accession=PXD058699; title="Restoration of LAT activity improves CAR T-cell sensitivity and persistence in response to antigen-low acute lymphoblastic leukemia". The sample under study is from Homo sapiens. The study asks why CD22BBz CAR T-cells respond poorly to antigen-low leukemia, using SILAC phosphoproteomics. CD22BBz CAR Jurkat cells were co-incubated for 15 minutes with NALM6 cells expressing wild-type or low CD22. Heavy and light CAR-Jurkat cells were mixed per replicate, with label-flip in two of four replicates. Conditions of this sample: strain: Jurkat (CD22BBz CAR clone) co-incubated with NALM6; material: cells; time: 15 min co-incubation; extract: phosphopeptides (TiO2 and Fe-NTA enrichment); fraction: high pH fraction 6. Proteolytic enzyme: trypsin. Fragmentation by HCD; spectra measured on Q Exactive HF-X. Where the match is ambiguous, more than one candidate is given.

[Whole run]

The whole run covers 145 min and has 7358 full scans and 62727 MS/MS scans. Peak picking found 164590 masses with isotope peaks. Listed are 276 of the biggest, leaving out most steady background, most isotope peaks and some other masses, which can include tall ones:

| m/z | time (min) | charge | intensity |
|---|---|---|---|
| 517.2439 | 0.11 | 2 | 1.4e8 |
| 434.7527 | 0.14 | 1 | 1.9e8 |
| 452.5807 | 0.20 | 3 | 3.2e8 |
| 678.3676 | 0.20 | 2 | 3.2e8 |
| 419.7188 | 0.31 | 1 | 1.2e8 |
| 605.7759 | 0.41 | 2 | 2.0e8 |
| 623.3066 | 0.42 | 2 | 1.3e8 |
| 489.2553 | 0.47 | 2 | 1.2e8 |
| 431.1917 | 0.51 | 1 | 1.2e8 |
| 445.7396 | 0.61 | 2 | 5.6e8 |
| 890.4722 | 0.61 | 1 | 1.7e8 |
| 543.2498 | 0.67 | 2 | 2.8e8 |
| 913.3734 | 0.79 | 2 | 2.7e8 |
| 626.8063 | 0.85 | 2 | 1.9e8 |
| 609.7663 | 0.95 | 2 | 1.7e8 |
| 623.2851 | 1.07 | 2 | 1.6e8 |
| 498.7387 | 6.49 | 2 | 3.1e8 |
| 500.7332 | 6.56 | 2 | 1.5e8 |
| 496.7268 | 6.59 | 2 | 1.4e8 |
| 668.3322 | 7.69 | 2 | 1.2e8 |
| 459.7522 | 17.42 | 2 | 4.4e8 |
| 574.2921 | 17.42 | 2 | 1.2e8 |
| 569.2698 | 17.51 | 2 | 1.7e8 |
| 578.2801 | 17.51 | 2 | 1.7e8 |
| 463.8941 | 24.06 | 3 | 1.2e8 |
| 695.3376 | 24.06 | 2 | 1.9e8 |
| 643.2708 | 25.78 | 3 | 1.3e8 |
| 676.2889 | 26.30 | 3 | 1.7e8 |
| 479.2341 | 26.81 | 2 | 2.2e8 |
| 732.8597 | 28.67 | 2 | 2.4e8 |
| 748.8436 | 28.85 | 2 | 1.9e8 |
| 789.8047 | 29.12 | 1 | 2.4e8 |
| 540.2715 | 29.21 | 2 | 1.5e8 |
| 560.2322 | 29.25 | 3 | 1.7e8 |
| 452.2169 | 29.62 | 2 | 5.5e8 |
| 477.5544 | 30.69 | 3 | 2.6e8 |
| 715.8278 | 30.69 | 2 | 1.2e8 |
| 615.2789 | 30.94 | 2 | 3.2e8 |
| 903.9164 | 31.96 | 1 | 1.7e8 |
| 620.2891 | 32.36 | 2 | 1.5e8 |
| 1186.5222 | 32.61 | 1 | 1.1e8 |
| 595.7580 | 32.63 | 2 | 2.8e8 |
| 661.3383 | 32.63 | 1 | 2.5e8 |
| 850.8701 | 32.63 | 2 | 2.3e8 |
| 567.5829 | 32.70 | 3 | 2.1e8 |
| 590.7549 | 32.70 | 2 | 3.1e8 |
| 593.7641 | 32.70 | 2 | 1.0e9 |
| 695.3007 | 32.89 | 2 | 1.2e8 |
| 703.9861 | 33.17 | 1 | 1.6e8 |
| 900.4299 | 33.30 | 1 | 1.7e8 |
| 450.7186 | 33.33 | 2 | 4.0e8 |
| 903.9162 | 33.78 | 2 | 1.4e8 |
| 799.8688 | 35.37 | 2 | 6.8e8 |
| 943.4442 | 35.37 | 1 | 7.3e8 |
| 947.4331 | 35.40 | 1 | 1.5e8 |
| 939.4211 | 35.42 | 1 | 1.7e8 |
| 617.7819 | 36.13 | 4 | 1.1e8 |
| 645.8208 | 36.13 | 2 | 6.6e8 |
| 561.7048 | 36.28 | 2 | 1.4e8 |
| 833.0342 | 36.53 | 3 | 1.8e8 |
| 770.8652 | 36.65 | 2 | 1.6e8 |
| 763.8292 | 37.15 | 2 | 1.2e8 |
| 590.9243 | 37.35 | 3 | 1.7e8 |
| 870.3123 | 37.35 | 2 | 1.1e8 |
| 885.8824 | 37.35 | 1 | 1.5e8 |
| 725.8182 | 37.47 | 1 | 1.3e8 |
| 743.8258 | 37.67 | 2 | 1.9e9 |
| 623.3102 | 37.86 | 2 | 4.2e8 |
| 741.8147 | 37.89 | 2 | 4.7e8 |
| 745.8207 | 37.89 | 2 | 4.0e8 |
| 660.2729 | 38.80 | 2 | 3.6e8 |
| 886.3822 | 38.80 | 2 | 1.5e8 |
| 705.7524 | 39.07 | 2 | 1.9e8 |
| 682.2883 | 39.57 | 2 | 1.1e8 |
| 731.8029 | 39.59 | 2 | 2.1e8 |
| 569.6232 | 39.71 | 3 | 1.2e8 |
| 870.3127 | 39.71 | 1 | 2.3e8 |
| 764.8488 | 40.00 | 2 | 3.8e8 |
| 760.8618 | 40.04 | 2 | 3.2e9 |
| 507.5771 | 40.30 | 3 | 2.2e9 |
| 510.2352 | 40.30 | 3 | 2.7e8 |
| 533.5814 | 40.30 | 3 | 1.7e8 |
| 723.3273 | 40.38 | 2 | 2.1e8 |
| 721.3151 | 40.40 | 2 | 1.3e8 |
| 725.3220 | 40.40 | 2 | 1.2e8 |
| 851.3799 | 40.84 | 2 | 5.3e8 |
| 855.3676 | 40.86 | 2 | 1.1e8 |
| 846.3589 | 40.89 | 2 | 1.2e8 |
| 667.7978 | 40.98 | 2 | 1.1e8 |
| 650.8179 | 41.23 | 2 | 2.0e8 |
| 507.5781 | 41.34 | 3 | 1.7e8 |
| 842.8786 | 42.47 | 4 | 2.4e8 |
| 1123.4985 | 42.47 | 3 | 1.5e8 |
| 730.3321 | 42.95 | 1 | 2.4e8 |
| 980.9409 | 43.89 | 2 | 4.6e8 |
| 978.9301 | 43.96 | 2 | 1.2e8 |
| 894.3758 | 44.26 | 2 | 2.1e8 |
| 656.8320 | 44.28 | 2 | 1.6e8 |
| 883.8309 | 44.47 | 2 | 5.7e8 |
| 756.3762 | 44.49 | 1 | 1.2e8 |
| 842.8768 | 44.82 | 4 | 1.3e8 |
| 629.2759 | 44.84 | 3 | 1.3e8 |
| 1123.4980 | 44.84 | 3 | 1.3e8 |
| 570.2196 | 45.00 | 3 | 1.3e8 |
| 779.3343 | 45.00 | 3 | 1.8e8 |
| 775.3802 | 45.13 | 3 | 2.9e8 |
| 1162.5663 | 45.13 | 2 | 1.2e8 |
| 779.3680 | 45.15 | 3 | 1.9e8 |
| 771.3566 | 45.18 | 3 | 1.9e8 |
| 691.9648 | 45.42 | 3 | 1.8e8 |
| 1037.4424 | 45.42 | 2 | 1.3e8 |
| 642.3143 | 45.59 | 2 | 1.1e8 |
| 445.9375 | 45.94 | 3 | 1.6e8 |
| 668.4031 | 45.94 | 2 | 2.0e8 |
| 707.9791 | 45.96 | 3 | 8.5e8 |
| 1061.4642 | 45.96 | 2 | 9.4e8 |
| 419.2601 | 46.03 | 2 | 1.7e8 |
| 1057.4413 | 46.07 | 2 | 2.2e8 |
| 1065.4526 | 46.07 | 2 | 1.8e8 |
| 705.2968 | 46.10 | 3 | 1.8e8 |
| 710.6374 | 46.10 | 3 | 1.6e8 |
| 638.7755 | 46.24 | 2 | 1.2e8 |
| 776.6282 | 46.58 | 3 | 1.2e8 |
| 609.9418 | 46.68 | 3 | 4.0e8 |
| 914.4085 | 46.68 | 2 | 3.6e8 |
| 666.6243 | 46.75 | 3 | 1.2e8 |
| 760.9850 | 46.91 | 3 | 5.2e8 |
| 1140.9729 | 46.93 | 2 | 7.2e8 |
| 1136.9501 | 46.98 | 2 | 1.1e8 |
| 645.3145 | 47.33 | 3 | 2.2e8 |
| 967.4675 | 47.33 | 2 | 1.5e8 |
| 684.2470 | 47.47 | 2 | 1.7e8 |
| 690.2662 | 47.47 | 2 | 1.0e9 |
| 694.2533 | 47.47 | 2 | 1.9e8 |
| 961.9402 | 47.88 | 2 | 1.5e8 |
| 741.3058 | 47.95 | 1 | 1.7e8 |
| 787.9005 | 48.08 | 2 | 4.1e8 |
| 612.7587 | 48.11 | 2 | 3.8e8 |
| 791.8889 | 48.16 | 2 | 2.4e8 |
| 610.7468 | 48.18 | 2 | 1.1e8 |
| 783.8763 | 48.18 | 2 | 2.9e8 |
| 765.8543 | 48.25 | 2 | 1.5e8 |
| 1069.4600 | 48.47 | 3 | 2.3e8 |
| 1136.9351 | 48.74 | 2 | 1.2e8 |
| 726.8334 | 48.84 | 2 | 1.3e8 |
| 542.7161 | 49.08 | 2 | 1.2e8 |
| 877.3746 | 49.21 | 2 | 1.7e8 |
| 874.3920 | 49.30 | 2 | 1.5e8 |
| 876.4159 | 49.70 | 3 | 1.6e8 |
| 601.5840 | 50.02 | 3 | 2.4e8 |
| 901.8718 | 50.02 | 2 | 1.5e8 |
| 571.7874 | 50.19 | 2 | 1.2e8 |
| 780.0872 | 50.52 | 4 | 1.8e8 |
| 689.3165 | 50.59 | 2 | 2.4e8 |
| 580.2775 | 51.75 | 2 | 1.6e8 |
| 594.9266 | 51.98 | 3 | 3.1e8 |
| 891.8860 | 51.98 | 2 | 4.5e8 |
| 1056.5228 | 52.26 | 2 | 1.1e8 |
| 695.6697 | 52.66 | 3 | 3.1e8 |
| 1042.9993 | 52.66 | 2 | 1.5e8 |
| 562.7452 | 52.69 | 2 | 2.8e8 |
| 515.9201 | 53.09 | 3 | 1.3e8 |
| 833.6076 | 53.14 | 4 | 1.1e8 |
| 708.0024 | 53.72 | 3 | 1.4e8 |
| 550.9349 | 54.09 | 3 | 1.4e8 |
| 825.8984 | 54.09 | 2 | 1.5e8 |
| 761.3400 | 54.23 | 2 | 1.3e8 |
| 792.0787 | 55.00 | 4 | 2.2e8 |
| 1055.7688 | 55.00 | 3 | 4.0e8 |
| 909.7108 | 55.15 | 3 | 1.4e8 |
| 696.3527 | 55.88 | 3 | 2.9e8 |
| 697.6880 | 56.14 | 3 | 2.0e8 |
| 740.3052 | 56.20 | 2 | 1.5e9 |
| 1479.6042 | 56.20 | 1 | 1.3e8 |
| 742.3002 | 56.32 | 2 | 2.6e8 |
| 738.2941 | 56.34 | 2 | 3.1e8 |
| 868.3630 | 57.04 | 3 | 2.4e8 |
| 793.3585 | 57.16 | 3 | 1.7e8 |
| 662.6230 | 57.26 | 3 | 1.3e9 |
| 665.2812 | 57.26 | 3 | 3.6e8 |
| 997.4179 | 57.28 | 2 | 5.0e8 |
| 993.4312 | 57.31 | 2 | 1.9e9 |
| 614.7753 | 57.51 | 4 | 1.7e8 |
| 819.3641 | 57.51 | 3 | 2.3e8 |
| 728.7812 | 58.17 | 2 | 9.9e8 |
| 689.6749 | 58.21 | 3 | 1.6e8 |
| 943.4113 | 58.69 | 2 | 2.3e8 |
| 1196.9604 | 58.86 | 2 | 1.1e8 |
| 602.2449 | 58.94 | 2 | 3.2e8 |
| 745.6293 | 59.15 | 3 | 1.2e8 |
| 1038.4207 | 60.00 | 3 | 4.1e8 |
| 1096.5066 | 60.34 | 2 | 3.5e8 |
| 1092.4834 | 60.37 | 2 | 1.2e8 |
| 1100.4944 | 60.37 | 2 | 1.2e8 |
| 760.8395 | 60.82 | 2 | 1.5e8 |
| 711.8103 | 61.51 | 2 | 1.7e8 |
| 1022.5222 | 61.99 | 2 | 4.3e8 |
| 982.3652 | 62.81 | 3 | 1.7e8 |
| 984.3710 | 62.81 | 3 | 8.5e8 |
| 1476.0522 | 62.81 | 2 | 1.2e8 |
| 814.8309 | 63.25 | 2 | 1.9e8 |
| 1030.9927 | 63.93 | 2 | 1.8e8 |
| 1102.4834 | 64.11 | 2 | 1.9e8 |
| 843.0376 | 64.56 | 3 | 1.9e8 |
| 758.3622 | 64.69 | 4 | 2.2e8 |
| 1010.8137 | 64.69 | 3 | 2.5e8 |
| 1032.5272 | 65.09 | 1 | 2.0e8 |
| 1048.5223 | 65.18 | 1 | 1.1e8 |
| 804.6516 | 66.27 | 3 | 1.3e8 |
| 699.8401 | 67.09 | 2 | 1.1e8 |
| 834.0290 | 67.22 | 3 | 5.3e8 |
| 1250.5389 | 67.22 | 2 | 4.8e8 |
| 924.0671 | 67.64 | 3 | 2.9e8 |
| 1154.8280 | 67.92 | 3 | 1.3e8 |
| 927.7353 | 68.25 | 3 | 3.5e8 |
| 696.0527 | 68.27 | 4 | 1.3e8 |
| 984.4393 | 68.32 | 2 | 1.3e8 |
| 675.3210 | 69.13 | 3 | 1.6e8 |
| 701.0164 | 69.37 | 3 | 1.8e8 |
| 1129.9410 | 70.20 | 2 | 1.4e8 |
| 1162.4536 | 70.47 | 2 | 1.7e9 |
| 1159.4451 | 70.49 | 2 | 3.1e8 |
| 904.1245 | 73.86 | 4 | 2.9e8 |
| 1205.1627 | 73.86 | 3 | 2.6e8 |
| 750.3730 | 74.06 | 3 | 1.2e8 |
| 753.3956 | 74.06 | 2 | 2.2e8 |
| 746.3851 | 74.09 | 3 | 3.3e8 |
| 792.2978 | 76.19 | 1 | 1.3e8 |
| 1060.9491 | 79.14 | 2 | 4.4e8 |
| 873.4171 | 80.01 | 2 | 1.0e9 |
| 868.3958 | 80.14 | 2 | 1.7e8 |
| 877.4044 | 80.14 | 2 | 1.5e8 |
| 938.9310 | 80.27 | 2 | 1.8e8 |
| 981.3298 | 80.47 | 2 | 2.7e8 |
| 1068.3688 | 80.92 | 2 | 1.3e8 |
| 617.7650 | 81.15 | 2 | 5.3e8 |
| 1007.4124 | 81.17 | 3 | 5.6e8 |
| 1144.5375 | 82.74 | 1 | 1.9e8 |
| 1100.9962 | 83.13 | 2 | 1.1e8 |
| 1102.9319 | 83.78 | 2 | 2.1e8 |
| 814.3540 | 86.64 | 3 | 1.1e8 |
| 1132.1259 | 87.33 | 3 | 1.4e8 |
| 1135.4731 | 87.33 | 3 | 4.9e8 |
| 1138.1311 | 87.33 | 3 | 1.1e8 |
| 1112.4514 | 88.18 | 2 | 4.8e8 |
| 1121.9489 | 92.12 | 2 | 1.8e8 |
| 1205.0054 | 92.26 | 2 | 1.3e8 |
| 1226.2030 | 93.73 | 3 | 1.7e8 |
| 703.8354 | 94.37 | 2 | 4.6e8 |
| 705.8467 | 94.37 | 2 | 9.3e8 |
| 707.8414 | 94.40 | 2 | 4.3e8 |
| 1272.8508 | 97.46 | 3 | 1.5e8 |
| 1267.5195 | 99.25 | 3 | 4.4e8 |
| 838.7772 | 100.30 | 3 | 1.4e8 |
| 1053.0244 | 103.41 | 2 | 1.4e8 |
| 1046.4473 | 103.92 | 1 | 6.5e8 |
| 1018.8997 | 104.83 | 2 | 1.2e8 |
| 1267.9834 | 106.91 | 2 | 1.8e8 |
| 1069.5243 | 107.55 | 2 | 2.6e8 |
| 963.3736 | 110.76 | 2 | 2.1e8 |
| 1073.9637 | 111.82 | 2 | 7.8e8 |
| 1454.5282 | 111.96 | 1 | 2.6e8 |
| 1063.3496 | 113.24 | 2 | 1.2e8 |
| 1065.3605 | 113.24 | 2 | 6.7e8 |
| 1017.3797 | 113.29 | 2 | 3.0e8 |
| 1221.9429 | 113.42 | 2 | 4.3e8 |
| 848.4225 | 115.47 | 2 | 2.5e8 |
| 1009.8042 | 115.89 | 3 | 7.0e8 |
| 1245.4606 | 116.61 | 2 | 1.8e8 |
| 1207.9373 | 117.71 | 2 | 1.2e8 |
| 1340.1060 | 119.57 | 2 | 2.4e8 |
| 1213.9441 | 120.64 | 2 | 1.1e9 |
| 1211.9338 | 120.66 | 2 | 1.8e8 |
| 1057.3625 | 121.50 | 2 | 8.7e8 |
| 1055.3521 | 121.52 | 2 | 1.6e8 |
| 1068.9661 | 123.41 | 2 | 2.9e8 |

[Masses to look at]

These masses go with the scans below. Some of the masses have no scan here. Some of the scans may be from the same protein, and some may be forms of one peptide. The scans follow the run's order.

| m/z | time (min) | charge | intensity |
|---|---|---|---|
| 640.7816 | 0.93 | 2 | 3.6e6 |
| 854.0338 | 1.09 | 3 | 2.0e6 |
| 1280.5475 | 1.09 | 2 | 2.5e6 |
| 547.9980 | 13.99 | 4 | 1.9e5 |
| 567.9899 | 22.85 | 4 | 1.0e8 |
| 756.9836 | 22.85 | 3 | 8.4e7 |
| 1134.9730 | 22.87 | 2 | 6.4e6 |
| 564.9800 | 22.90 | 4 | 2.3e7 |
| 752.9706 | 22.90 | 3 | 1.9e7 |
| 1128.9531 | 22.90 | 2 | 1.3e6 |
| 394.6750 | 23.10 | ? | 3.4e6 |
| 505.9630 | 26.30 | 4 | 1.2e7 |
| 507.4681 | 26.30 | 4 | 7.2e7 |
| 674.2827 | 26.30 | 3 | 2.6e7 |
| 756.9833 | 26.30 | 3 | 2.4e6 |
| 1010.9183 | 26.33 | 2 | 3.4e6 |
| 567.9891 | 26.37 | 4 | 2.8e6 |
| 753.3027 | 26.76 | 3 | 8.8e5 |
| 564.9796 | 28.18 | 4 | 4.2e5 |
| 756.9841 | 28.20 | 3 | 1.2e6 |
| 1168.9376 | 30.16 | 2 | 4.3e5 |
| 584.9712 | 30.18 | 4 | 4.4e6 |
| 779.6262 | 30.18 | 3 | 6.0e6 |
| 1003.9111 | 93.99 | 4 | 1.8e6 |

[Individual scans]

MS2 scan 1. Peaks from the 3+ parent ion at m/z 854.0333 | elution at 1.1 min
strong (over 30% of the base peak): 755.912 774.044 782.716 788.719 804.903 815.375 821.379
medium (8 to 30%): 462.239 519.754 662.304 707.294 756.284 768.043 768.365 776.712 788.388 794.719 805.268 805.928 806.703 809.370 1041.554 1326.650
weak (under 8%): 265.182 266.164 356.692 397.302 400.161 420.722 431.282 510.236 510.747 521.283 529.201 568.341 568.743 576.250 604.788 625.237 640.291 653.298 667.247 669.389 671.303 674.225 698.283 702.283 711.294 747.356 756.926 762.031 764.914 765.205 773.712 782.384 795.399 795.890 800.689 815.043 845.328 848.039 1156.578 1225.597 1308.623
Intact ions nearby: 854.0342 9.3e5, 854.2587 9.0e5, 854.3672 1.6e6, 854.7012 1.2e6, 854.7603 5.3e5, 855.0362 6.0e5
Sequence: ER[+6.0201]R[+6.0201]EEQT[+79.9663]DTS[+79.9663]DGESVTHHIR[+6.0201]
Confidence: 0.75
Next best: ER[+6.0201]R[+6.0201]EEQT[+79.9663]DT[+79.9663]SDGESVTHHIR[+6.0201] [0.15]
From: Guanine nucleotide-binding protein-like 1 (GNL1, P36915)
Labelled peaks under the best match: prec-H3PO4+++ 821.38, b8-H3PO4++ 519.75, y9+ 1041.55, y12-H3PO4+ 1326.65, b7-H3PO4++ 462.24, y5+ 669.39, b8++ 568.74, y3+ 431.28, prec-H2O+++ 848.04, y4+ 568.34, b6++ 420.72, y10+ 1156.58, y9++ 521.28, b5++ 356.69, y11-H3PO4+ 1225.60, b11-H3PO4++ 711.29

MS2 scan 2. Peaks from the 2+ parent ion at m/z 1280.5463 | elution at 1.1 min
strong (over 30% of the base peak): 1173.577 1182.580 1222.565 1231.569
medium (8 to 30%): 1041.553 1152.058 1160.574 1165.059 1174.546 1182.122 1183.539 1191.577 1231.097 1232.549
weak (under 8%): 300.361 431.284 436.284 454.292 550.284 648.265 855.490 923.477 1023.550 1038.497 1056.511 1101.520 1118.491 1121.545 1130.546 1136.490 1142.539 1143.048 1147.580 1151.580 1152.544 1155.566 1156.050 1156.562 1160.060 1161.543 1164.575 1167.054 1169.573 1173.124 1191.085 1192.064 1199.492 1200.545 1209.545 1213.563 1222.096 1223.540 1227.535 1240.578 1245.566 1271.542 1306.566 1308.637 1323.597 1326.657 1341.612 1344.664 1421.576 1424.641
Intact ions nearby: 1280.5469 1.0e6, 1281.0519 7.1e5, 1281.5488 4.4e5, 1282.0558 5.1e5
Sequence: ER[+6.0201]R[+6.0201]EEQT[+79.9663]DTS[+79.9663]DGESVTHHIR[+6.0201]
Confidence: 0.70
Next best: ER[+6.0201]R[+6.0201]EEQT[+79.9663]DT[+79.9663]SDGESVTHHIR[+6.0201] [0.15]
From: Guanine nucleotide-binding protein-like 1 (GNL1, P36915), if the peptide is right
Labelled peaks under the best match: prec-H3PO4++ 1231.57, y9+ 1041.55, y12-H3PO4+ 1326.66, b8-H3PO4+ 1038.50, prec-H2O++ 1271.54, y11+ 1323.60, b11-H3PO4+ 1421.58, y9-H2O+ 1023.55, y10+ 1156.56, y12+ 1424.64, b8+ 1136.49, y7+ 855.49, b3+ 454.29, b7-H3PO4+ 923.48, b10-H3PO4+ 1306.57, y19-H3PO4++ 1167.05, b3-H2O+ 436.28, y3+ 431.28

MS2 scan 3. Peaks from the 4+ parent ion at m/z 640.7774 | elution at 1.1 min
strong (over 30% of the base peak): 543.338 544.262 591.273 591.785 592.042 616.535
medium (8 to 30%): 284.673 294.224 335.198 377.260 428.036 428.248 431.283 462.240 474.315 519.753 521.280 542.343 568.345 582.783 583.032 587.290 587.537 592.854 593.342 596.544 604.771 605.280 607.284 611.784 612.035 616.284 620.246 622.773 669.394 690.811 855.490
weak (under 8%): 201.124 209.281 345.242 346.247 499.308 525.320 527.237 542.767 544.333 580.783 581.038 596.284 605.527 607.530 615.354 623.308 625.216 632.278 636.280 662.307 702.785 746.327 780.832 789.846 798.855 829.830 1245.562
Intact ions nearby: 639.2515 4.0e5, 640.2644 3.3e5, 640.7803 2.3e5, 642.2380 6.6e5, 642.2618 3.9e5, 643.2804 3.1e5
Sequence: ER[+6.0201]R[+6.0201]EEQT[+79.9663]DTS[+79.9663]DGESVTHHIR[+6.0201]
Confidence: 0.50
Next best: ER[+6.0201]R[+6.0201]EEQT[+79.9663]DT[+79.9663]SDGESVTHHIR[+6.0201] [0.35]
From: Guanine nucleotide-binding protein-like 1 (GNL1, P36915)
Labelled peaks under the best match: prec-H3PO4++++ 13C 616.54, y5+ 669.39, y3+ 431.28, y4+ 568.35, prec-H3PO4++++ 616.28, b8-H3PO4++ 519.75, y4++ 284.67, y9++ 521.28, y5++ 335.20, y2+ 294.22, y7+ 855.49, y7++ 428.25, b7-H3PO4++ 462.24, prec-H2O++++ 636.28

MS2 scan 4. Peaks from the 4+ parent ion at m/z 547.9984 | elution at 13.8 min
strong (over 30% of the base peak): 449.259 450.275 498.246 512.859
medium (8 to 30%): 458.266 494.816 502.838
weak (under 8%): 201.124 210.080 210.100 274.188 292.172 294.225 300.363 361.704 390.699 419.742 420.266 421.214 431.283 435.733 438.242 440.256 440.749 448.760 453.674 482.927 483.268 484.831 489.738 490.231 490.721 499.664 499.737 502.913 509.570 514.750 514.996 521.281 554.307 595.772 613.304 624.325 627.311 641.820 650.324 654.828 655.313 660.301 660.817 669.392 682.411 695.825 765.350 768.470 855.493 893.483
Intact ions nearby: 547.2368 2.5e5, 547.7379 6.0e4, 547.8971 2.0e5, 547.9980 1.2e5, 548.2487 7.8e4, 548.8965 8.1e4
Sequence: R[+6.0201]EEQTDTS[+79.9663]DGESVTHHIR[+6.0201]
Confidence: 0.75
Next best: R[+6.0201]EEQTDT[+79.9663]SDGESVTHHIR[+6.0201] [0.10]
From: Guanine nucleotide-binding protein-like 1 (GNL1, P36915)
Labelled peaks under the best match: y3+ 431.28, y9++ 521.28, y5+ 669.39, y2+ 294.23, b2+ 292.17, b3+ 421.21, y11-H3PO4++ 613.30, b6+ 765.35, y7+ 855.49, b5+ 650.32, y7-NH3++ 419.74

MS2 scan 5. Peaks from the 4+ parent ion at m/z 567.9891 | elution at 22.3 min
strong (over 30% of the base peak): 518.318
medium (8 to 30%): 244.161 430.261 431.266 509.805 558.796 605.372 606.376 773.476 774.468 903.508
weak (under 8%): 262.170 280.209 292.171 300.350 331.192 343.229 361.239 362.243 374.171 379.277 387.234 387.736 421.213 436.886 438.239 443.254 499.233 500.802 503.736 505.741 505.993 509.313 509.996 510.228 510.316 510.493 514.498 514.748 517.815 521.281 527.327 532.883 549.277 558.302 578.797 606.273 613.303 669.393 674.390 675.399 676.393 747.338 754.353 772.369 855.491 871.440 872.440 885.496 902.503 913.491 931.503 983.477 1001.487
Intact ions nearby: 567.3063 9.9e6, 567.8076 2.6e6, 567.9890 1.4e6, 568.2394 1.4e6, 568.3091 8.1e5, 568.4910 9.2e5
Sequence: R[+6.0201]EEQT[+79.9663]DTS[+79.9663]DGESVTHHIR[+6.0201]
Confidence: 0.70
Next best: R[+6.0201]EEQTDT[+79.9663]S[+79.9663]DGESVTHHIR[+6.0201] [0.10]; R[+6.0201]EEQT[+79.9663]DT[+79.9663]SDGESVTHHIR[+6.0201] [0.10]
From: Guanine nucleotide-binding protein-like 1 (GNL1, P36915)
Labelled peaks under the best match: y9++ 521.28, b4+ 549.28, y5+ 669.39, b6-H3PO4+ 747.34, b3+ 421.21, y11-H3PO4++ 613.30, y7+ 855.49, y10++ 578.80, b6-H3PO4++ 374.17, b2+ 292.17

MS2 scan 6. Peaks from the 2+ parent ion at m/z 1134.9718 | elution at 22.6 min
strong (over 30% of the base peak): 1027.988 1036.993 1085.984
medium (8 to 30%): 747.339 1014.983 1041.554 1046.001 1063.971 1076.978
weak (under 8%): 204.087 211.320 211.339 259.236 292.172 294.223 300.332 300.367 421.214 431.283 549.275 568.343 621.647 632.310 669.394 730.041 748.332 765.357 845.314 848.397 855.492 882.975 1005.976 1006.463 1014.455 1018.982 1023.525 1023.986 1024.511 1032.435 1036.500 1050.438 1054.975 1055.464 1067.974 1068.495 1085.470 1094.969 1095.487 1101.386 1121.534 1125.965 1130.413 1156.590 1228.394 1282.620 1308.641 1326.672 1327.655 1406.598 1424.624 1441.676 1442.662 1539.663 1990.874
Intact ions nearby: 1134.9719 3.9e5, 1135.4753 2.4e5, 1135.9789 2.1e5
Sequence: R[+6.0201]EEQT[+79.9663]DTS[+79.9663]DGESVTHHIR[+6.0201]
Confidence: 0.90
Next best: R[+6.0201]EEQT[+79.9663]DT[+79.9663]SDGESVTHHIR[+6.0201] [0.10]
From: Guanine nucleotide-binding protein-like 1 (GNL1, P36915)
Labelled peaks under the best match: prec-H3PO4++ 1085.98, y9+ 1041.55, b6-H3PO4+ 747.34, y12-H3PO4+ 1326.67, b5-H3PO4+ 632.31, y7+ 855.49, b6+ 845.31, b9-H3PO4+ 1130.41, b2+ 292.17, y3+ 431.28, y13-H3PO4+ 1441.68, y12+ 1424.62, y5+ 669.39, b3+ 421.21, prec-H2O++ 1125.97, y4+ 568.34, b4+ 549.28, y10+ 1156.59, b9+ 1228.39, b7-H3PO4+ 848.40, y13+ 1539.66, y2+ 294.22, y12-H2O+ 1406.60

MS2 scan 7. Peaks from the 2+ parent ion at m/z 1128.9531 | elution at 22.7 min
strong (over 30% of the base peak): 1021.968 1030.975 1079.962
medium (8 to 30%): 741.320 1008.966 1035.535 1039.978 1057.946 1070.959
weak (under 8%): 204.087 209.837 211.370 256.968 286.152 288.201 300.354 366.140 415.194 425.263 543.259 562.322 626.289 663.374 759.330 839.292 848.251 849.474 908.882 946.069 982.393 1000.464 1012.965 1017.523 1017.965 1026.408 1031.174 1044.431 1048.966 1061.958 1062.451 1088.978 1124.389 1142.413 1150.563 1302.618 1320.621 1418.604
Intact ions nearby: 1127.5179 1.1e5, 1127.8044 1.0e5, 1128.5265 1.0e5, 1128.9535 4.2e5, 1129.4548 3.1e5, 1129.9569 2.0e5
Sequence: REEQT[+79.9663]DTS[+79.9663]DGESVTHHIR
Confidence: 0.75
Next best: REEQT[+79.9663]DT[+79.9663]SDGESVTHHIR [0.20]
From: Guanine nucleotide-binding protein-like 1 (GNL1, P36915)
Labelled peaks under the best match: prec-H3PO4++ 1079.96, y9+ 1035.54, b6-H3PO4+ 741.32, b5-H3PO4+ 626.29, b6+ 839.29, y12-H3PO4+ 1320.62, y9-H2O+ 1017.52, y7+ 849.47, y3+ 425.26, b9-H3PO4+ 1124.39, b3+ 415.19, y10+ 1150.56, y5+ 663.37, b2+ 286.15, y12+ 1418.60, y4+ 562.32, y2+ 288.20, b4+ 543.26

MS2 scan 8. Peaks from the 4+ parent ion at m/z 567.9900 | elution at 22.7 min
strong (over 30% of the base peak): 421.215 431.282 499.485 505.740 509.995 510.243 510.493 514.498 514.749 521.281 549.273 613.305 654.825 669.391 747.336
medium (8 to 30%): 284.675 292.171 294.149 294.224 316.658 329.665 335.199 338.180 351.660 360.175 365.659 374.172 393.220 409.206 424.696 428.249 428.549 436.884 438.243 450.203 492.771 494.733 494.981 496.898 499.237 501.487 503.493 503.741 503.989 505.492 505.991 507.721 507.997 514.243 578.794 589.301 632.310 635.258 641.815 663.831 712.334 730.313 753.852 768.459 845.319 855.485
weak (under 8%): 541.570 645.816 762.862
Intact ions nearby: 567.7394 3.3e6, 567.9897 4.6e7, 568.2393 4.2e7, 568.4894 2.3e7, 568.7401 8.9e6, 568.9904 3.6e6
The same neutral mass as scan 6, at another charge and at about the same time. The peaks in common include that scan's b2+, b3+, b4+, b6+, y2+, y3+, y5+ and y7+.
Sequence: R[+6.0201]EEQT[+79.9663]DTS[+79.9663]DGESVTHHIR[+6.0201]
Confidence: 0.95
Next best: none close
From: Guanine nucleotide-binding protein-like 1 (GNL1, P36915)
Labelled peaks: y9++ 521.28, b4+ 549.27, y3+ 431.28, y11-H3PO4++ 613.31, y5+ 669.39, b3+ 421.22, b6-H3PO4+ 747.34, b6-H3PO4++ 374.17, y10++ 578.79, y2+ 294.22, b2+ 292.17, y7++ 428.25, y5++ 335.20, internal VTH 338.18, y4++ 284.68, y7+ 855.49, b5-H3PO4+ 632.31, y6+ 768.46, b7-H3PO4++ 424.70, y12-H3PO4++ 663.83, b6+ 845.32, a3+ 393.22, y8++ 492.77, b5-H3PO4++ 316.66

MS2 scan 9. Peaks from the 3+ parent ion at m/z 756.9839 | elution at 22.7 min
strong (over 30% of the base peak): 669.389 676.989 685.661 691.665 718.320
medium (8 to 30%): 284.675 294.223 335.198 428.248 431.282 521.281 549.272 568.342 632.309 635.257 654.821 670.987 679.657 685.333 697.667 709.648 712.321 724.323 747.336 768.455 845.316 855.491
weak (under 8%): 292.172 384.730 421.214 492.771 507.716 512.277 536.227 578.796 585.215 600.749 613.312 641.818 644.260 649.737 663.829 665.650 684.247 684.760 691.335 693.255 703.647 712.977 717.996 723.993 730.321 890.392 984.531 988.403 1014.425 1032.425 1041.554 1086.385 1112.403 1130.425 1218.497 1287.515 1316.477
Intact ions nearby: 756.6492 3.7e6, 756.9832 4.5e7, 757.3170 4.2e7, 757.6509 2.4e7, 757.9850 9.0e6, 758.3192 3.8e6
The same neutral mass as scan 6, at another charge and at about the same time. Shared peaks include that scan's b4+, b6+, y2+, y3+, y4+, y5+, y7+ and y9+.
Sequence: R[+6.0201]EEQT[+79.9663]DTS[+79.9663]DGESVTHHIR[+6.0201]
Confidence: 0.85
Next best: R[+6.0201]EEQT[+79.9663]DT[+79.9663]SDGESVTHHIR[+6.0201] [0.10]
From: Guanine nucleotide-binding protein-like 1 (GNL1, P36915)
Labelled peaks under the best match: y5+ 669.39, y9++ 521.28, y7+ 855.49, y3+ 431.28, prec-H3PO4+++ 724.32, y4+ 568.34, y7++ 428.25, b6-H3PO4+ 747.34, y2+ 294.22, y4++ 284.68, y5++ 335.20, y6+ 768.46, b6+ 845.32, b5-H3PO4+ 632.31, b4+ 549.27, y9+ 1041.55, b3+ 421.21, y12-H3PO4++ 663.83, y6++ 384.73, y9-H2O++ 512.28, y8+ 984.53, b2+ 292.17, y10++ 578.80, y8++ 492.77, b11-H3PO4+ 1316.48

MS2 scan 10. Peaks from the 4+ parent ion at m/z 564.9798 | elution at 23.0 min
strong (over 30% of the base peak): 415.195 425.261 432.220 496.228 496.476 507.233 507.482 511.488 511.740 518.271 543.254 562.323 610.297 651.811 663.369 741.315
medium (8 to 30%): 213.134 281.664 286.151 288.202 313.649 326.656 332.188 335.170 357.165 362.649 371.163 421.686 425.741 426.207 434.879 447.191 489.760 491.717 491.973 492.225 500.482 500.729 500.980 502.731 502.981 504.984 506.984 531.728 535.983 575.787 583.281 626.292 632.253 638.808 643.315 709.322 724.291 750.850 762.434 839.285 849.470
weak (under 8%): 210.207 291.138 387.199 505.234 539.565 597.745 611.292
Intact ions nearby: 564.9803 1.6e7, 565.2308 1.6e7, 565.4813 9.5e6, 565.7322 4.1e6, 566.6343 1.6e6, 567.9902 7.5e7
Sequence: REEQT[+79.9663]DTS[+79.9663]DGESVTHHIR
Confidence: 0.95
Next best: none close
From: Guanine nucleotide-binding protein-like 1 (GNL1, P36915)
Labelled peaks: y9++ 518.27, y3+ 425.26, b4+ 543.25, y5+ 663.37, y4+ 562.32, b3+ 415.20, y11-H3PO4++ 610.30, b6-H3PO4+ 741.32, y4++ 281.66, y10++ 575.79, y5++ 332.19, b6-H3PO4++ 371.16, b2+ 286.15, y7+ 849.47, y2+ 288.20, y8++ 489.76, b5-H3PO4+ 626.29, b7-H3PO4++ 421.69, y6+ 762.43, y3++ 213.13, b6+ 839.29, b5-H3PO4++ 313.65, a3+ 387.20

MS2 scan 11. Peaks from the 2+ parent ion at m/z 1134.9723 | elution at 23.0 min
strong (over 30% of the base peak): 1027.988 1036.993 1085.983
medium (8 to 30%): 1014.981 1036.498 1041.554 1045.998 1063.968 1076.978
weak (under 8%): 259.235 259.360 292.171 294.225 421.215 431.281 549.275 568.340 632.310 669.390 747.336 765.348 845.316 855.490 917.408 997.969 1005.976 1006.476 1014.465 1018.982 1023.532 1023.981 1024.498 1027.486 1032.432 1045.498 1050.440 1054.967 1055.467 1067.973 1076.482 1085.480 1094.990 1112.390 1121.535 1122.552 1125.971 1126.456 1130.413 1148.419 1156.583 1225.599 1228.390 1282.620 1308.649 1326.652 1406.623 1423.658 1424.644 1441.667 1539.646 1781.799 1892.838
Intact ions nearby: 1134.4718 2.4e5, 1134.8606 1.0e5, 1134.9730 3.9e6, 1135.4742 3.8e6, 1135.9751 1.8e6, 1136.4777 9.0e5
Same neutral mass as scan 9, in a different charge state and at about the same time. Recurring here: scan 9's b4+, b6+, y2+, y3+, y4+, y5+, y7+ and y9+.
Sequence: R[+6.0201]EEQT[+79.9663]DTS[+79.9663]DGESVTHHIR[+6.0201]
Confidence: 0.80
Next best: R[+6.0201]EEQT[+79.9663]DT[+79.9663]SDGESVTHHIR[+6.0201] [0.15]
From: Guanine nucleotide-binding protein-like 1 (GNL1, P36915)
Labelled peaks under the best match: prec-H3PO4++ 1085.98, y9+ 1041.55, b6-H3PO4+ 747.34, b5-H3PO4+ 632.31, y12-H3PO4+ 1326.65, b6+ 845.32, y7+ 855.49, b9-H3PO4+ 1130.41, b2+ 292.17, y5+ 669.39, b3+ 421.22, y3+ 431.28, y10+ 1156.58, prec-H2O++ 1125.97, b4+ 549.28, y13-H3PO4+ 1441.67, y4+ 568.34, y11-H3PO4+ 1225.60, prec-NH3++ 1126.46, b9+ 1228.39, y2+ 294.23, y12-H2O+ 1406.62, y13+ 1539.65

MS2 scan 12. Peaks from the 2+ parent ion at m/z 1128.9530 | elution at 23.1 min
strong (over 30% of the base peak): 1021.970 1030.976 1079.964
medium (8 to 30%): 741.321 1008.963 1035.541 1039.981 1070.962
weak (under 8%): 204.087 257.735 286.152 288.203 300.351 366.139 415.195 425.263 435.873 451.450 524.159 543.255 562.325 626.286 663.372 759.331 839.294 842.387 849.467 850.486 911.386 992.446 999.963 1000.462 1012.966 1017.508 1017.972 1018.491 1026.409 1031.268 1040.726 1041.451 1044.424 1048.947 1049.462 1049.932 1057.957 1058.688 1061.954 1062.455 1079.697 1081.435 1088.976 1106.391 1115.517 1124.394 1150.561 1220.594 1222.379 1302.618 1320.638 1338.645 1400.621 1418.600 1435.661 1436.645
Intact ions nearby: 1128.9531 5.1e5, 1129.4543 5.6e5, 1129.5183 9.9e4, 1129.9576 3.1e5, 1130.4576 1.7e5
The same neutral mass as scan 10, in a different charge state and at about the same time. Recurring here: scan 10's b3+, b4+, b6+, y2+, y3+, y4+, y5+ and y7+.
Sequence: REEQT[+79.9663]DTS[+79.9663]DGESVTHHIR
Confidence: 0.65
Next best: REEQT[+79.9663]DT[+79.9663]SDGESVTHHIR [0.30]
From: Guanine nucleotide-binding protein-like 1 (GNL1, P36915)
Labelled peaks under the best match: prec-H3PO4++ 1079.96, y9+ 1035.54, b6-H3PO4+ 741.32, b5-H3PO4+ 626.29, y12-H3PO4+ 1320.64, b6+ 839.29, y9-H2O+ 1017.51, b9-H3PO4+ 1124.39, b2+ 286.15, y9-NH3+ 1018.49, y7+ 849.47, y10+ 1150.56, y12+ 1418.60, b3+ 415.20, y3+ 425.26, y5+ 663.37, y4+ 562.33, y13-H3PO4+ 1435.66, y2+ 288.20, b4+ 543.26, b9+ 1222.38, y12-H2O+ 1400.62

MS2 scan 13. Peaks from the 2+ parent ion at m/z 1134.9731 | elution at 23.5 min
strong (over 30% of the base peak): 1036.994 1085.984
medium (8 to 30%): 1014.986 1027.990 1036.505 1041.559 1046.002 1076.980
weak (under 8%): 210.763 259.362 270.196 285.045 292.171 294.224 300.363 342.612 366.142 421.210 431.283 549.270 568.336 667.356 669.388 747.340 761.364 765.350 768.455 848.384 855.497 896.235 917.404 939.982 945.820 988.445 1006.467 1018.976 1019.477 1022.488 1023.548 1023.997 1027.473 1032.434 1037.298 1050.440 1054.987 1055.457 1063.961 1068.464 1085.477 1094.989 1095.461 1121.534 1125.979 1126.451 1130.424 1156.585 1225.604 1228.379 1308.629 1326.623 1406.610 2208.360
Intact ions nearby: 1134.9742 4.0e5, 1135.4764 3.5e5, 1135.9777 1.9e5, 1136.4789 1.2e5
The same neutral mass as scan 8, at another charge. A modification may sit on another residue here, which would move the fragments between the two sites. Recurring here: scan 8's b2+, b3+, b4+, y2+, y3+, y5+, y6+ and y7+.
Sequence: R[+6.0201]EEQTDT[+79.9663]S[+79.9663]DGESVTHHIR[+6.0201]
Confidence: 0.98
Next best: none close
From: Guanine nucleotide-binding protein-like 1 (GNL1, P36915)
Labelled peaks: prec-H3PO4++ 1085.98, y9+ 1041.56, b6+ 765.35, y11-H3PO4+ 1225.60, b7-H3PO4+ 848.38, y3+ 431.28, y7+ 855.50, y5+ 669.39, y12-H3PO4+ 1406.61, b3+ 421.21, y4+ 568.34, b9-H3PO4+ 1130.42, prec-H2O++ 1125.98, b6-H2O+ 747.34, y10+ 1156.59, y9-H2O+ 1023.55, b2+ 292.17, prec-NH3++ 1126.45, b4+ 549.27, y2+ 294.22, b9+ 1228.38, y6+ 768.46

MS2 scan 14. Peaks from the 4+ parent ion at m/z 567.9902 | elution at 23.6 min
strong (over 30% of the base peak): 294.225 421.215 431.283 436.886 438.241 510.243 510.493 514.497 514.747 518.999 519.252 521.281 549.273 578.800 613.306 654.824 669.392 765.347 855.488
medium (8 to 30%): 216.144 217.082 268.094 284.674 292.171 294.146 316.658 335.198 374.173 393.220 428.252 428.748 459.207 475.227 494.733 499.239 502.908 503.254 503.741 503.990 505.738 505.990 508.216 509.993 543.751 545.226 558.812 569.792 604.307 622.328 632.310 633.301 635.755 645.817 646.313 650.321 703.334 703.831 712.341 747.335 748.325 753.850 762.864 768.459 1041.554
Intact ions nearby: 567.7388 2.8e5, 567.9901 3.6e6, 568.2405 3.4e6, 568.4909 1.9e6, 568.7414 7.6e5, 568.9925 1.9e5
The same neutral mass as scan 13, in a different charge state and at about the same time. Recurring here: scan 13's b4+, b6+, y2+, y3+, y5+, y6+, y7+ and y9+.
Sequence: R[+6.0201]EEQTDT[+79.9663]S[+79.9663]DGESVTHHIR[+6.0201]
Confidence: 0.90
Next best: R[+6.0201]EEQT[+79.9663]DTS[+79.9663]DGESVTHHIR[+6.0201] [0.05]
From: Guanine nucleotide-binding protein-like 1 (GNL1, P36915)
Labelled peaks under the best match: b4+ 549.27, y9++ 521.28, y3+ 431.28, y5+ 669.39, b3+ 421.22, b6+ 765.35, y11-H3PO4++ 613.31, y10++ 578.80, y2+ 294.23, y7+ 855.49, y7++ 428.25, y5++ 335.20, y4++ 284.67, b2+ 292.17, b5+ 650.32, b5-H2O++ 316.66, b5-H2O+ 632.31, b6-H2O++ 374.17, b6-H2O+ 747.34, b6-NH3+ 748.33, y6+ 768.46, internal TD 217.08, y9+ 1041.55, y3++ 216.14, a3+ 393.22, a5+ 622.33, y10-H2O++ 569.79

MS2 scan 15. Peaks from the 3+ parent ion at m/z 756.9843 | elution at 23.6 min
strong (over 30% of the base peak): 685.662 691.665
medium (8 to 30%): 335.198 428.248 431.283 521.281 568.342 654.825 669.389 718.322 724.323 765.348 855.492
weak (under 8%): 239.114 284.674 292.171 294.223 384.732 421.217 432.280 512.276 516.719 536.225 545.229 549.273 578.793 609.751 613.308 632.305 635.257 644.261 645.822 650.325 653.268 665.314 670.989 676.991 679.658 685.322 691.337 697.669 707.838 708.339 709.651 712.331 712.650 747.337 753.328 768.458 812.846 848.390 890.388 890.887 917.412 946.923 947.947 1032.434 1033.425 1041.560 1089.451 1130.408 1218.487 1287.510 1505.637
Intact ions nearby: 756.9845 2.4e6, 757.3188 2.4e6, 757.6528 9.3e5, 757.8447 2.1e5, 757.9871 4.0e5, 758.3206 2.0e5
The same neutral mass as scan 8, at another charge. A modification may sit on another residue here, which would move the fragments between the two sites. The peaks in common include that scan's y4++, y5+, y5++, y6+, y7+, y7++, y9++ and y10++.
Sequence: R[+6.0201]EEQTDT[+79.9663]S[+79.9663]DGESVTHHIR[+6.0201]
Confidence: 0.98
Next best: none close
From: Guanine nucleotide-binding protein-like 1 (GNL1, P36915)
Labelled peaks: y5+ 669.39, b6+ 765.35, y7+ 855.49, y3+ 431.28, y9++ 521.28, y4+ 568.34, prec-H3PO4+++ 724.32, y7++ 428.25, y5++ 335.20, y6+ 768.46, y2+ 294.22, y4++ 284.67, b4+ 549.27, y9+ 1041.56, b3+ 421.22, b7-H3PO4+ 848.39, b6-H2O+ 747.34, y6++ 384.73, b5+ 650.33, y11-H3PO4++ 613.31, y10++ 578.79, b5-H2O+ 632.31, b9-H3PO4+ 1130.41, y9-H2O++ 512.28, b2+ 292.17, internal TH 239.11

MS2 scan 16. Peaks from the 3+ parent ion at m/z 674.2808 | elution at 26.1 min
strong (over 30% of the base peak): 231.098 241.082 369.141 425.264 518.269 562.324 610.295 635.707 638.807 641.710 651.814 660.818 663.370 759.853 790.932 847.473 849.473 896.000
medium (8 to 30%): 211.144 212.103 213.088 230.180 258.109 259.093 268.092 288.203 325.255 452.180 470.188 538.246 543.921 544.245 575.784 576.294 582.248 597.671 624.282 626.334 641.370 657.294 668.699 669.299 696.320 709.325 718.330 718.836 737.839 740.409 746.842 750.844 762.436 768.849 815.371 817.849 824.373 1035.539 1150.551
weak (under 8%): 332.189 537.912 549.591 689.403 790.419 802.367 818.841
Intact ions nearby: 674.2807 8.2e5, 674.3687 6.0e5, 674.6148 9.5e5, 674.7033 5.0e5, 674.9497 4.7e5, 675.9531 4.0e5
Compared with scan 10, the neutral mass is about 236.07 Da lighter. The peaks in common include scan 10's y3+, y4+, y5+, y5++, y6+, y7+, y9++ and y10++.
Sequence: EEQTDTS[+79.9663]DGESVTHHIR
Confidence: 0.95
Next best: none close
From: Guanine nucleotide-binding protein-like 1 (GNL1, P36915)
Labelled peaks: b2-H2O+ 241.08, y5+ 663.37, y11-H3PO4++ 610.30, b3-H2O+ 369.14, y3+ 425.26, y9++ 518.27, a2+ 231.10, y7+ 849.47, y12-H3PO4++ 660.82, y4+ 562.32, y14-H3PO4++ 768.85, y2+ 288.20, y9+ 1035.54, b2+ 259.09, y10++ 575.78, y13-H3PO4++ 13C 718.84, y6+ 762.44, y13-H3PO4++ 718.33, b4-H2O+ 470.19, y14++ 817.85, y10+ 1150.55, y5++ 332.19

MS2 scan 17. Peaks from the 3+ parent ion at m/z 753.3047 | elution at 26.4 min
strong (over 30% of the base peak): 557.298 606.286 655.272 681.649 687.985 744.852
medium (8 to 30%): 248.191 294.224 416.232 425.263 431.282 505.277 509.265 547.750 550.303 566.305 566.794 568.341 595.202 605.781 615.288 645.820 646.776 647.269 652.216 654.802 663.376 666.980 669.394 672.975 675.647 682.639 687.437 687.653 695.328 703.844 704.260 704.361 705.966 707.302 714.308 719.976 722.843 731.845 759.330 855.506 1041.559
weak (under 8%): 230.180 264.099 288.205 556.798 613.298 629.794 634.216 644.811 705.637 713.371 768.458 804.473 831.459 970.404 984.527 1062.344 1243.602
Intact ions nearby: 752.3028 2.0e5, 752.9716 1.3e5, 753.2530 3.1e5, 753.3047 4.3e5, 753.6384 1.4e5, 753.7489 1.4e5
Sequence: REEQTDTS[+79.9663]DGES[+79.9663]VTHHIR as its M+1 isotope
Confidence: 0.45
Next best: REEQTDT[+79.9663]SDGES[+79.9663]VTHHIR as its M+1 isotope [0.35]
From: Guanine nucleotide-binding protein-like 1 (GNL1, P36915), if the peptide is right
Labelled peaks under the best match: b6+ 759.33, y9-H3PO4++ 509.27, y5+ 663.38, y3+ 425.26, y7-H3PO4++ 416.23, y7-H3PO4+ 831.46, y2+ 288.21

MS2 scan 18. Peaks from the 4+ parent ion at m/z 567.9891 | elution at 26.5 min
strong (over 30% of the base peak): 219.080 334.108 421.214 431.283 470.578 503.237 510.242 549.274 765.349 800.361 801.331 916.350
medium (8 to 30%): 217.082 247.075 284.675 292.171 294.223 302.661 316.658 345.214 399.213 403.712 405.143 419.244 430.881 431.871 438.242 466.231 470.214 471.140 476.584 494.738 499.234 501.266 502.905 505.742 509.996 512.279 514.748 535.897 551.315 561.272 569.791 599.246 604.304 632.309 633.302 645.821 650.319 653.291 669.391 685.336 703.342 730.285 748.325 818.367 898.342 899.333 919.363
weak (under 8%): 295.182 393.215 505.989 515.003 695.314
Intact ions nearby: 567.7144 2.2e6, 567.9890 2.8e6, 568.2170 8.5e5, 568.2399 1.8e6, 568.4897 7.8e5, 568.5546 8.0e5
Same neutral mass as scan 6, at another charge, but 4 min later. A modification may sit on another residue here, which would move the fragments between the two sites. The peaks in common include that scan's b2+, b3+, b4+, y2+, y3+ and y5+.
Sequence: R[+6.0201]EEQTDTS[+79.9663]DGES[+79.9663]VTHHIR[+6.0201]
Confidence: 0.95
Next best: none close
From: Guanine nucleotide-binding protein-like 1 (GNL1, P36915)
Labelled peaks: y15-NH3++ 916.35, b4+ 549.27, b3+ 421.21, b6+ 765.35, y3+ 431.28, y9-H3PO4++ 512.28, y5+ 669.39, b5-H2O+ 632.31, b5-NH3+ 633.30, b2+ 292.17, b5+ 650.32, y11-H3PO4++ 653.29, y10-H3PO4++ 569.79, y7-H3PO4++ 419.24, y4++ 284.68, b6-NH3+ 748.33, b5-H2O++ 316.66, y4-NH3+ 551.32, y2+ 294.22

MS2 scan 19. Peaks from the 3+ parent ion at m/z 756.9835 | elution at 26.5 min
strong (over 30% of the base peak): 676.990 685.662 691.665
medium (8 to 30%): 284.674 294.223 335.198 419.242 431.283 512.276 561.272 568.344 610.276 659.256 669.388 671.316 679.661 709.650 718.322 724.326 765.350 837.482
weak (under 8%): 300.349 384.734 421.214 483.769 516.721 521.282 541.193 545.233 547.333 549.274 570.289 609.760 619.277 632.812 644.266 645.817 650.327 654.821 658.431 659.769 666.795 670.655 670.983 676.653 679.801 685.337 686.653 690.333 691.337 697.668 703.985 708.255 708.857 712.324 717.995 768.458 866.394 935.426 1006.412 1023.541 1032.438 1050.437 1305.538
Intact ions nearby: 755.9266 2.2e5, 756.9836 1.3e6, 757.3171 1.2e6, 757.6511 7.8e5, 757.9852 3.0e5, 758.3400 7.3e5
The same neutral mass as scan 6, in a different charge state, but 4 min later. A modification may sit on another residue here, which would move the fragments between the two sites. Recurring here: scan 6's b3+, b4+, y2+, y3+, y4+ and y5+.
Sequence: R[+6.0201]EEQTDTS[+79.9663]DGES[+79.9663]VTHHIR[+6.0201]
Confidence: 0.95
Next best: R[+6.0201]EEQTDT[+79.9663]SDGES[+79.9663]VTHHIR[+6.0201] [0.05]
From: Guanine nucleotide-binding protein-like 1 (GNL1, P36915)
Labelled peaks under the best match: b6+ 765.35, prec-H3PO4+++ 724.33, y3+ 431.28, y9-H3PO4++ 512.28, y5+ 669.39, y4+ 568.34, y2+ 294.22, y9++ 561.27, y5++ 335.20, y4++ 284.67, y7-H3PO4++ 419.24, y7-H3PO4+ 837.48, b9-H3PO4+ 1050.44, b5+ 650.33, b8-H3PO4+ 935.43, b4+ 549.27, y6++ 384.73, y9-H3PO4+ 1023.54, b7+ 866.39, y6+ 768.46, b3+ 421.21, a4+ 521.28, y8-H3PO4++ 483.77

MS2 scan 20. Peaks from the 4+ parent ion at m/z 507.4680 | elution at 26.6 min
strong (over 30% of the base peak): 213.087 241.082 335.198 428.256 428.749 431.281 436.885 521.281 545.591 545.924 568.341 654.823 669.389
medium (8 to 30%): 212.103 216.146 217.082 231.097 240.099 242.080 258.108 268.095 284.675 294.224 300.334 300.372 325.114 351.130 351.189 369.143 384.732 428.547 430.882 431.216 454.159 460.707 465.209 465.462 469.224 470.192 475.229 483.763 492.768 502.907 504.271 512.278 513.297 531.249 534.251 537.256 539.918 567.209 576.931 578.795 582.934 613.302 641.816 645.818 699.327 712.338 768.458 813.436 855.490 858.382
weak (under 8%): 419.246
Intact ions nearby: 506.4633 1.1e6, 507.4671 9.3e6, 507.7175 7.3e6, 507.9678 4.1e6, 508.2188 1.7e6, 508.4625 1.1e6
Compared with scan 16, the neutral mass is about 6.02 Da heavier. Shifted by that mass, divided by the ion's charge: scan 16's y2+ to 294.22, y3+ to 431.28, y4+ to 568.34, y5+ to 669.39, y5++ to 335.20.
Sequence: EEQTDTS[+79.9663]DGESVTHHIR[+6.0201]
Confidence: 0.80
Next best: EEQTDT[+79.9663]SDGESVTHHIR[+6.0201] [0.10]; EEQT[+79.9663]DTSDGESVTHHIR[+6.0201] [0.05]
From: Guanine nucleotide-binding protein-like 1 (GNL1, P36915)
Labelled peaks under the best match: y9++ 521.28, b2-H2O+ 241.08, y3+ 431.28, y5+ 669.39, y4+ 568.34, y5++ 335.20, y11-H3PO4++ 613.30, y4++ 284.68, y7+ 855.49, y2+ 294.22, a2+ 231.10, b3-H2O+ 369.14, internal TD 217.08, y10++ 578.80, internal EQ-H2O 240.10, y8-H2O++ 483.76, y3++ 216.15, y6++ 384.73, internal EQ 258.11, y6+ 768.46, y8++ 492.77, y9-H2O++ 512.28, b4-H2O+ 470.19, y7-H2O++ 419.25

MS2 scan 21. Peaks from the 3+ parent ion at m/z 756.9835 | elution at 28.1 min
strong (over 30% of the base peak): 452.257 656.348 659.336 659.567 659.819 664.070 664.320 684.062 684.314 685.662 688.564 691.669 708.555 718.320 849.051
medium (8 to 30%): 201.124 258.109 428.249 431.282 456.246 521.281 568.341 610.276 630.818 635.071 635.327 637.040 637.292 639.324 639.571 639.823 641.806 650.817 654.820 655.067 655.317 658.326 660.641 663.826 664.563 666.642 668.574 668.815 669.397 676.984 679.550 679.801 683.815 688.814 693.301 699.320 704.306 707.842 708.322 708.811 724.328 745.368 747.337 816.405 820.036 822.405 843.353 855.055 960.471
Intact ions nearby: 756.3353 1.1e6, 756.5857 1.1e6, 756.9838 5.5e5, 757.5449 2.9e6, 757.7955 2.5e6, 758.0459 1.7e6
Sequence: R[+6.0201]EEQT[+79.9663]DTS[+79.9663]DGESVTHHIR[+6.0201]
Confidence: 0.45
Next best: R[+6.0201]EEQT[+79.9663]DT[+79.9663]SDGESVTHHIR[+6.0201] [0.25]
From: Guanine nucleotide-binding protein-like 1 (GNL1, P36915), if the peptide is right
Labelled peaks under the best match: y9++ 521.28, y12-H3PO4++ 663.83, prec-H3PO4+++ 724.33, y3+ 431.28, y12-NH3++ 704.31, b6-H3PO4+ 747.34, y4+ 568.34, y7++ 428.25

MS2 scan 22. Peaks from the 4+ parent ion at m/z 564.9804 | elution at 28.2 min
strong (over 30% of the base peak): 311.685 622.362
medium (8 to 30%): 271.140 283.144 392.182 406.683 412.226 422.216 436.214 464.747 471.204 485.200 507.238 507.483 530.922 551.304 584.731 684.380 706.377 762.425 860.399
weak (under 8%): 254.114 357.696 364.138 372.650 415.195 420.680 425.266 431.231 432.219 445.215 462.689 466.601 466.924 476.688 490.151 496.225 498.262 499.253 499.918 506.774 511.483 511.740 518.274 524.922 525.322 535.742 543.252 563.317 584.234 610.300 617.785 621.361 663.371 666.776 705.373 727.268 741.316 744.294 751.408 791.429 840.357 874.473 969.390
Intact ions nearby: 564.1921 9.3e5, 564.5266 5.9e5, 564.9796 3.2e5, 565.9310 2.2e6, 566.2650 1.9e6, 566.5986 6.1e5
The same precursor as scan 10, but 5 min later. The peaks in common include scan 10's b3+, b4+, y3+, y5+, y6+ and y9++.
Sequence: REEQT[+79.9663]DTS[+79.9663]DGESVTHHIR
Confidence: 0.55
Next best: REEQTDT[+79.9663]S[+79.9663]DGESVTHHIR [0.25]; REEQT[+79.9663]DT[+79.9663]SDGESVTHHIR [0.05]
From: Guanine nucleotide-binding protein-like 1 (GNL1, P36915), if the peptide is right
Labelled peaks under the best match: y6+ 762.43, y9++ 518.27, y3+ 425.27, y5+ 663.37, b4+ 543.25, y11-H3PO4++ 610.30, b6-H3PO4+ 741.32, b3+ 415.20

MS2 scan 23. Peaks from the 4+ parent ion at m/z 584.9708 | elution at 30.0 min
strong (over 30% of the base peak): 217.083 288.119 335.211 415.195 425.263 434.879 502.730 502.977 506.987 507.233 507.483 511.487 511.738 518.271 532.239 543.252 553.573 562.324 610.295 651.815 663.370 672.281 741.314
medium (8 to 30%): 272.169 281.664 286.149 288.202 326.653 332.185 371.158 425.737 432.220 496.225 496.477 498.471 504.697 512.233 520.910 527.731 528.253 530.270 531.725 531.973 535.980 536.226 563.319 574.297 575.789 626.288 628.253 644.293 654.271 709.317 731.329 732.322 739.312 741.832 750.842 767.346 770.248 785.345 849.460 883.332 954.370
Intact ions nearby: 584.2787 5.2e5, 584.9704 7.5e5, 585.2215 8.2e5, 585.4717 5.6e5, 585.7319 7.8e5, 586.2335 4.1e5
Against scan 10, the neutral mass is about 79.96 Da heavier. Shared peaks include that scan's y3+, y4+, y4++, y5+, y5++, y7+, y9++ and y10++.
Sequence: REEQT[+79.9663]DT[+79.9663]S[+79.9663]DGESVTHHIR
Confidence: 0.95
Next best: none close
From: Guanine nucleotide-binding protein-like 1 (GNL1, P36915)
Labelled peaks: y9++ 518.27, y3+ 425.26, b4+ 543.25, b6-H3PO4+ 741.31, y5+ 663.37, b3+ 415.20, y11-H3PO4++ 610.30, y4+ 562.32, b5-H3PO4+ 626.29, y10++ 575.79, y4++ 281.66, y2+ 288.20, b6-H3PO4++ 371.16, b2+ 286.15, y7+ 849.46, y5++ 332.19

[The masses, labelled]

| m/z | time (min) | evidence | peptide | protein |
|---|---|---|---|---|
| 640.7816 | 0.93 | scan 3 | ER[+6.0201]R[+6.0201]EEQT[+79.9663]DTS[+79.9663]DGESVTHHIR[+6.0201] (site uncertain) | GNL1 |
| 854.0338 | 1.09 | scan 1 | ER[+6.0201]R[+6.0201]EEQT[+79.9663]DTS[+79.9663]DGESVTHHIR[+6.0201] (site uncertain) | GNL1 |
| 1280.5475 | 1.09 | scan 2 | ER[+6.0201]R[+6.0201]EEQT[+79.9663]DTS[+79.9663]DGESVTHHIR[+6.0201] (uncertain) | GNL1, if the peptide is right |
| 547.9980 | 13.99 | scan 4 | R[+6.0201]EEQTDTS[+79.9663]DGESVTHHIR[+6.0201] (site uncertain) | GNL1 |
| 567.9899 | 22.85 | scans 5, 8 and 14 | R[+6.0201]EEQT[+79.9663]DTS[+79.9663]DGESVTHHIR[+6.0201] | GNL1 |
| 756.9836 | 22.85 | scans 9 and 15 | R[+6.0201]EEQTDT[+79.9663]S[+79.9663]DGESVTHHIR[+6.0201] | GNL1 |
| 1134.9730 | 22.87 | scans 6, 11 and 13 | R[+6.0201]EEQTDT[+79.9663]S[+79.9663]DGESVTHHIR[+6.0201] | GNL1 |
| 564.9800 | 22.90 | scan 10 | REEQT[+79.9663]DTS[+79.9663]DGESVTHHIR | GNL1 |
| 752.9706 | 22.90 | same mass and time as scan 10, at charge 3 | REEQT[+79.9663]DTS[+79.9663]DGESVTHHIR | GNL1 |
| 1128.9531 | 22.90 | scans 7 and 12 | REEQT[+79.9663]DTS[+79.9663]DGESVTHHIR (site uncertain) | GNL1 |
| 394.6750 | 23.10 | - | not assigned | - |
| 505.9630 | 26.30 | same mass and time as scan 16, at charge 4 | EEQTDTS[+79.9663]DGESVTHHIR | GNL1 |
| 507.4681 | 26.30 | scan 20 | EEQTDTS[+79.9663]DGESVTHHIR[+6.0201] (site uncertain) | GNL1 |
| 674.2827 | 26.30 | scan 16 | EEQTDTS[+79.9663]DGESVTHHIR | GNL1 |
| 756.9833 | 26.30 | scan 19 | R[+6.0201]EEQTDTS[+79.9663]DGES[+79.9663]VTHHIR[+6.0201] (site uncertain) | GNL1 |
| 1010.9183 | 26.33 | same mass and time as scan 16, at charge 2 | EEQTDTS[+79.9663]DGESVTHHIR | GNL1 |
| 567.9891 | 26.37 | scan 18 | R[+6.0201]EEQTDTS[+79.9663]DGES[+79.9663]VTHHIR[+6.0201] | GNL1 |
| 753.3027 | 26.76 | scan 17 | REEQTDTS[+79.9663]DGES[+79.9663]VTHHIR as its M+1 isotope (only a guess) | GNL1, if the peptide is right |
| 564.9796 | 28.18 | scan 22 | REEQT[+79.9663]DTS[+79.9663]DGESVTHHIR (uncertain) | GNL1, if the peptide is right |
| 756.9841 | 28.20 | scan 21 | R[+6.0201]EEQT[+79.9663]DTS[+79.9663]DGESVTHHIR[+6.0201] (only a guess) | GNL1, if the peptide is right |
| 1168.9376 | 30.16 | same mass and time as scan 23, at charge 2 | REEQT[+79.9663]DT[+79.9663]S[+79.9663]DGESVTHHIR | GNL1 |
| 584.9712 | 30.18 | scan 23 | REEQT[+79.9663]DT[+79.9663]S[+79.9663]DGESVTHHIR | GNL1 |
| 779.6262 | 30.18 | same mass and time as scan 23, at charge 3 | REEQT[+79.9663]DT[+79.9663]S[+79.9663]DGESVTHHIR | GNL1 |
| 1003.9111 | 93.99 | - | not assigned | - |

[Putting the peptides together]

- Scans 1, 3, 4, 5, 6, 7, 8, 9, 10, 11, 12, 13, 14, 15, 16, 18, 19, 20 and 23: 3 peptides of Guanine nucleotide-binding protein-like 1 (GNL1, P36915). These scans cover residues 42-61 of its 607 residues. Scans 2, 17, 21 and 22 may belong here too.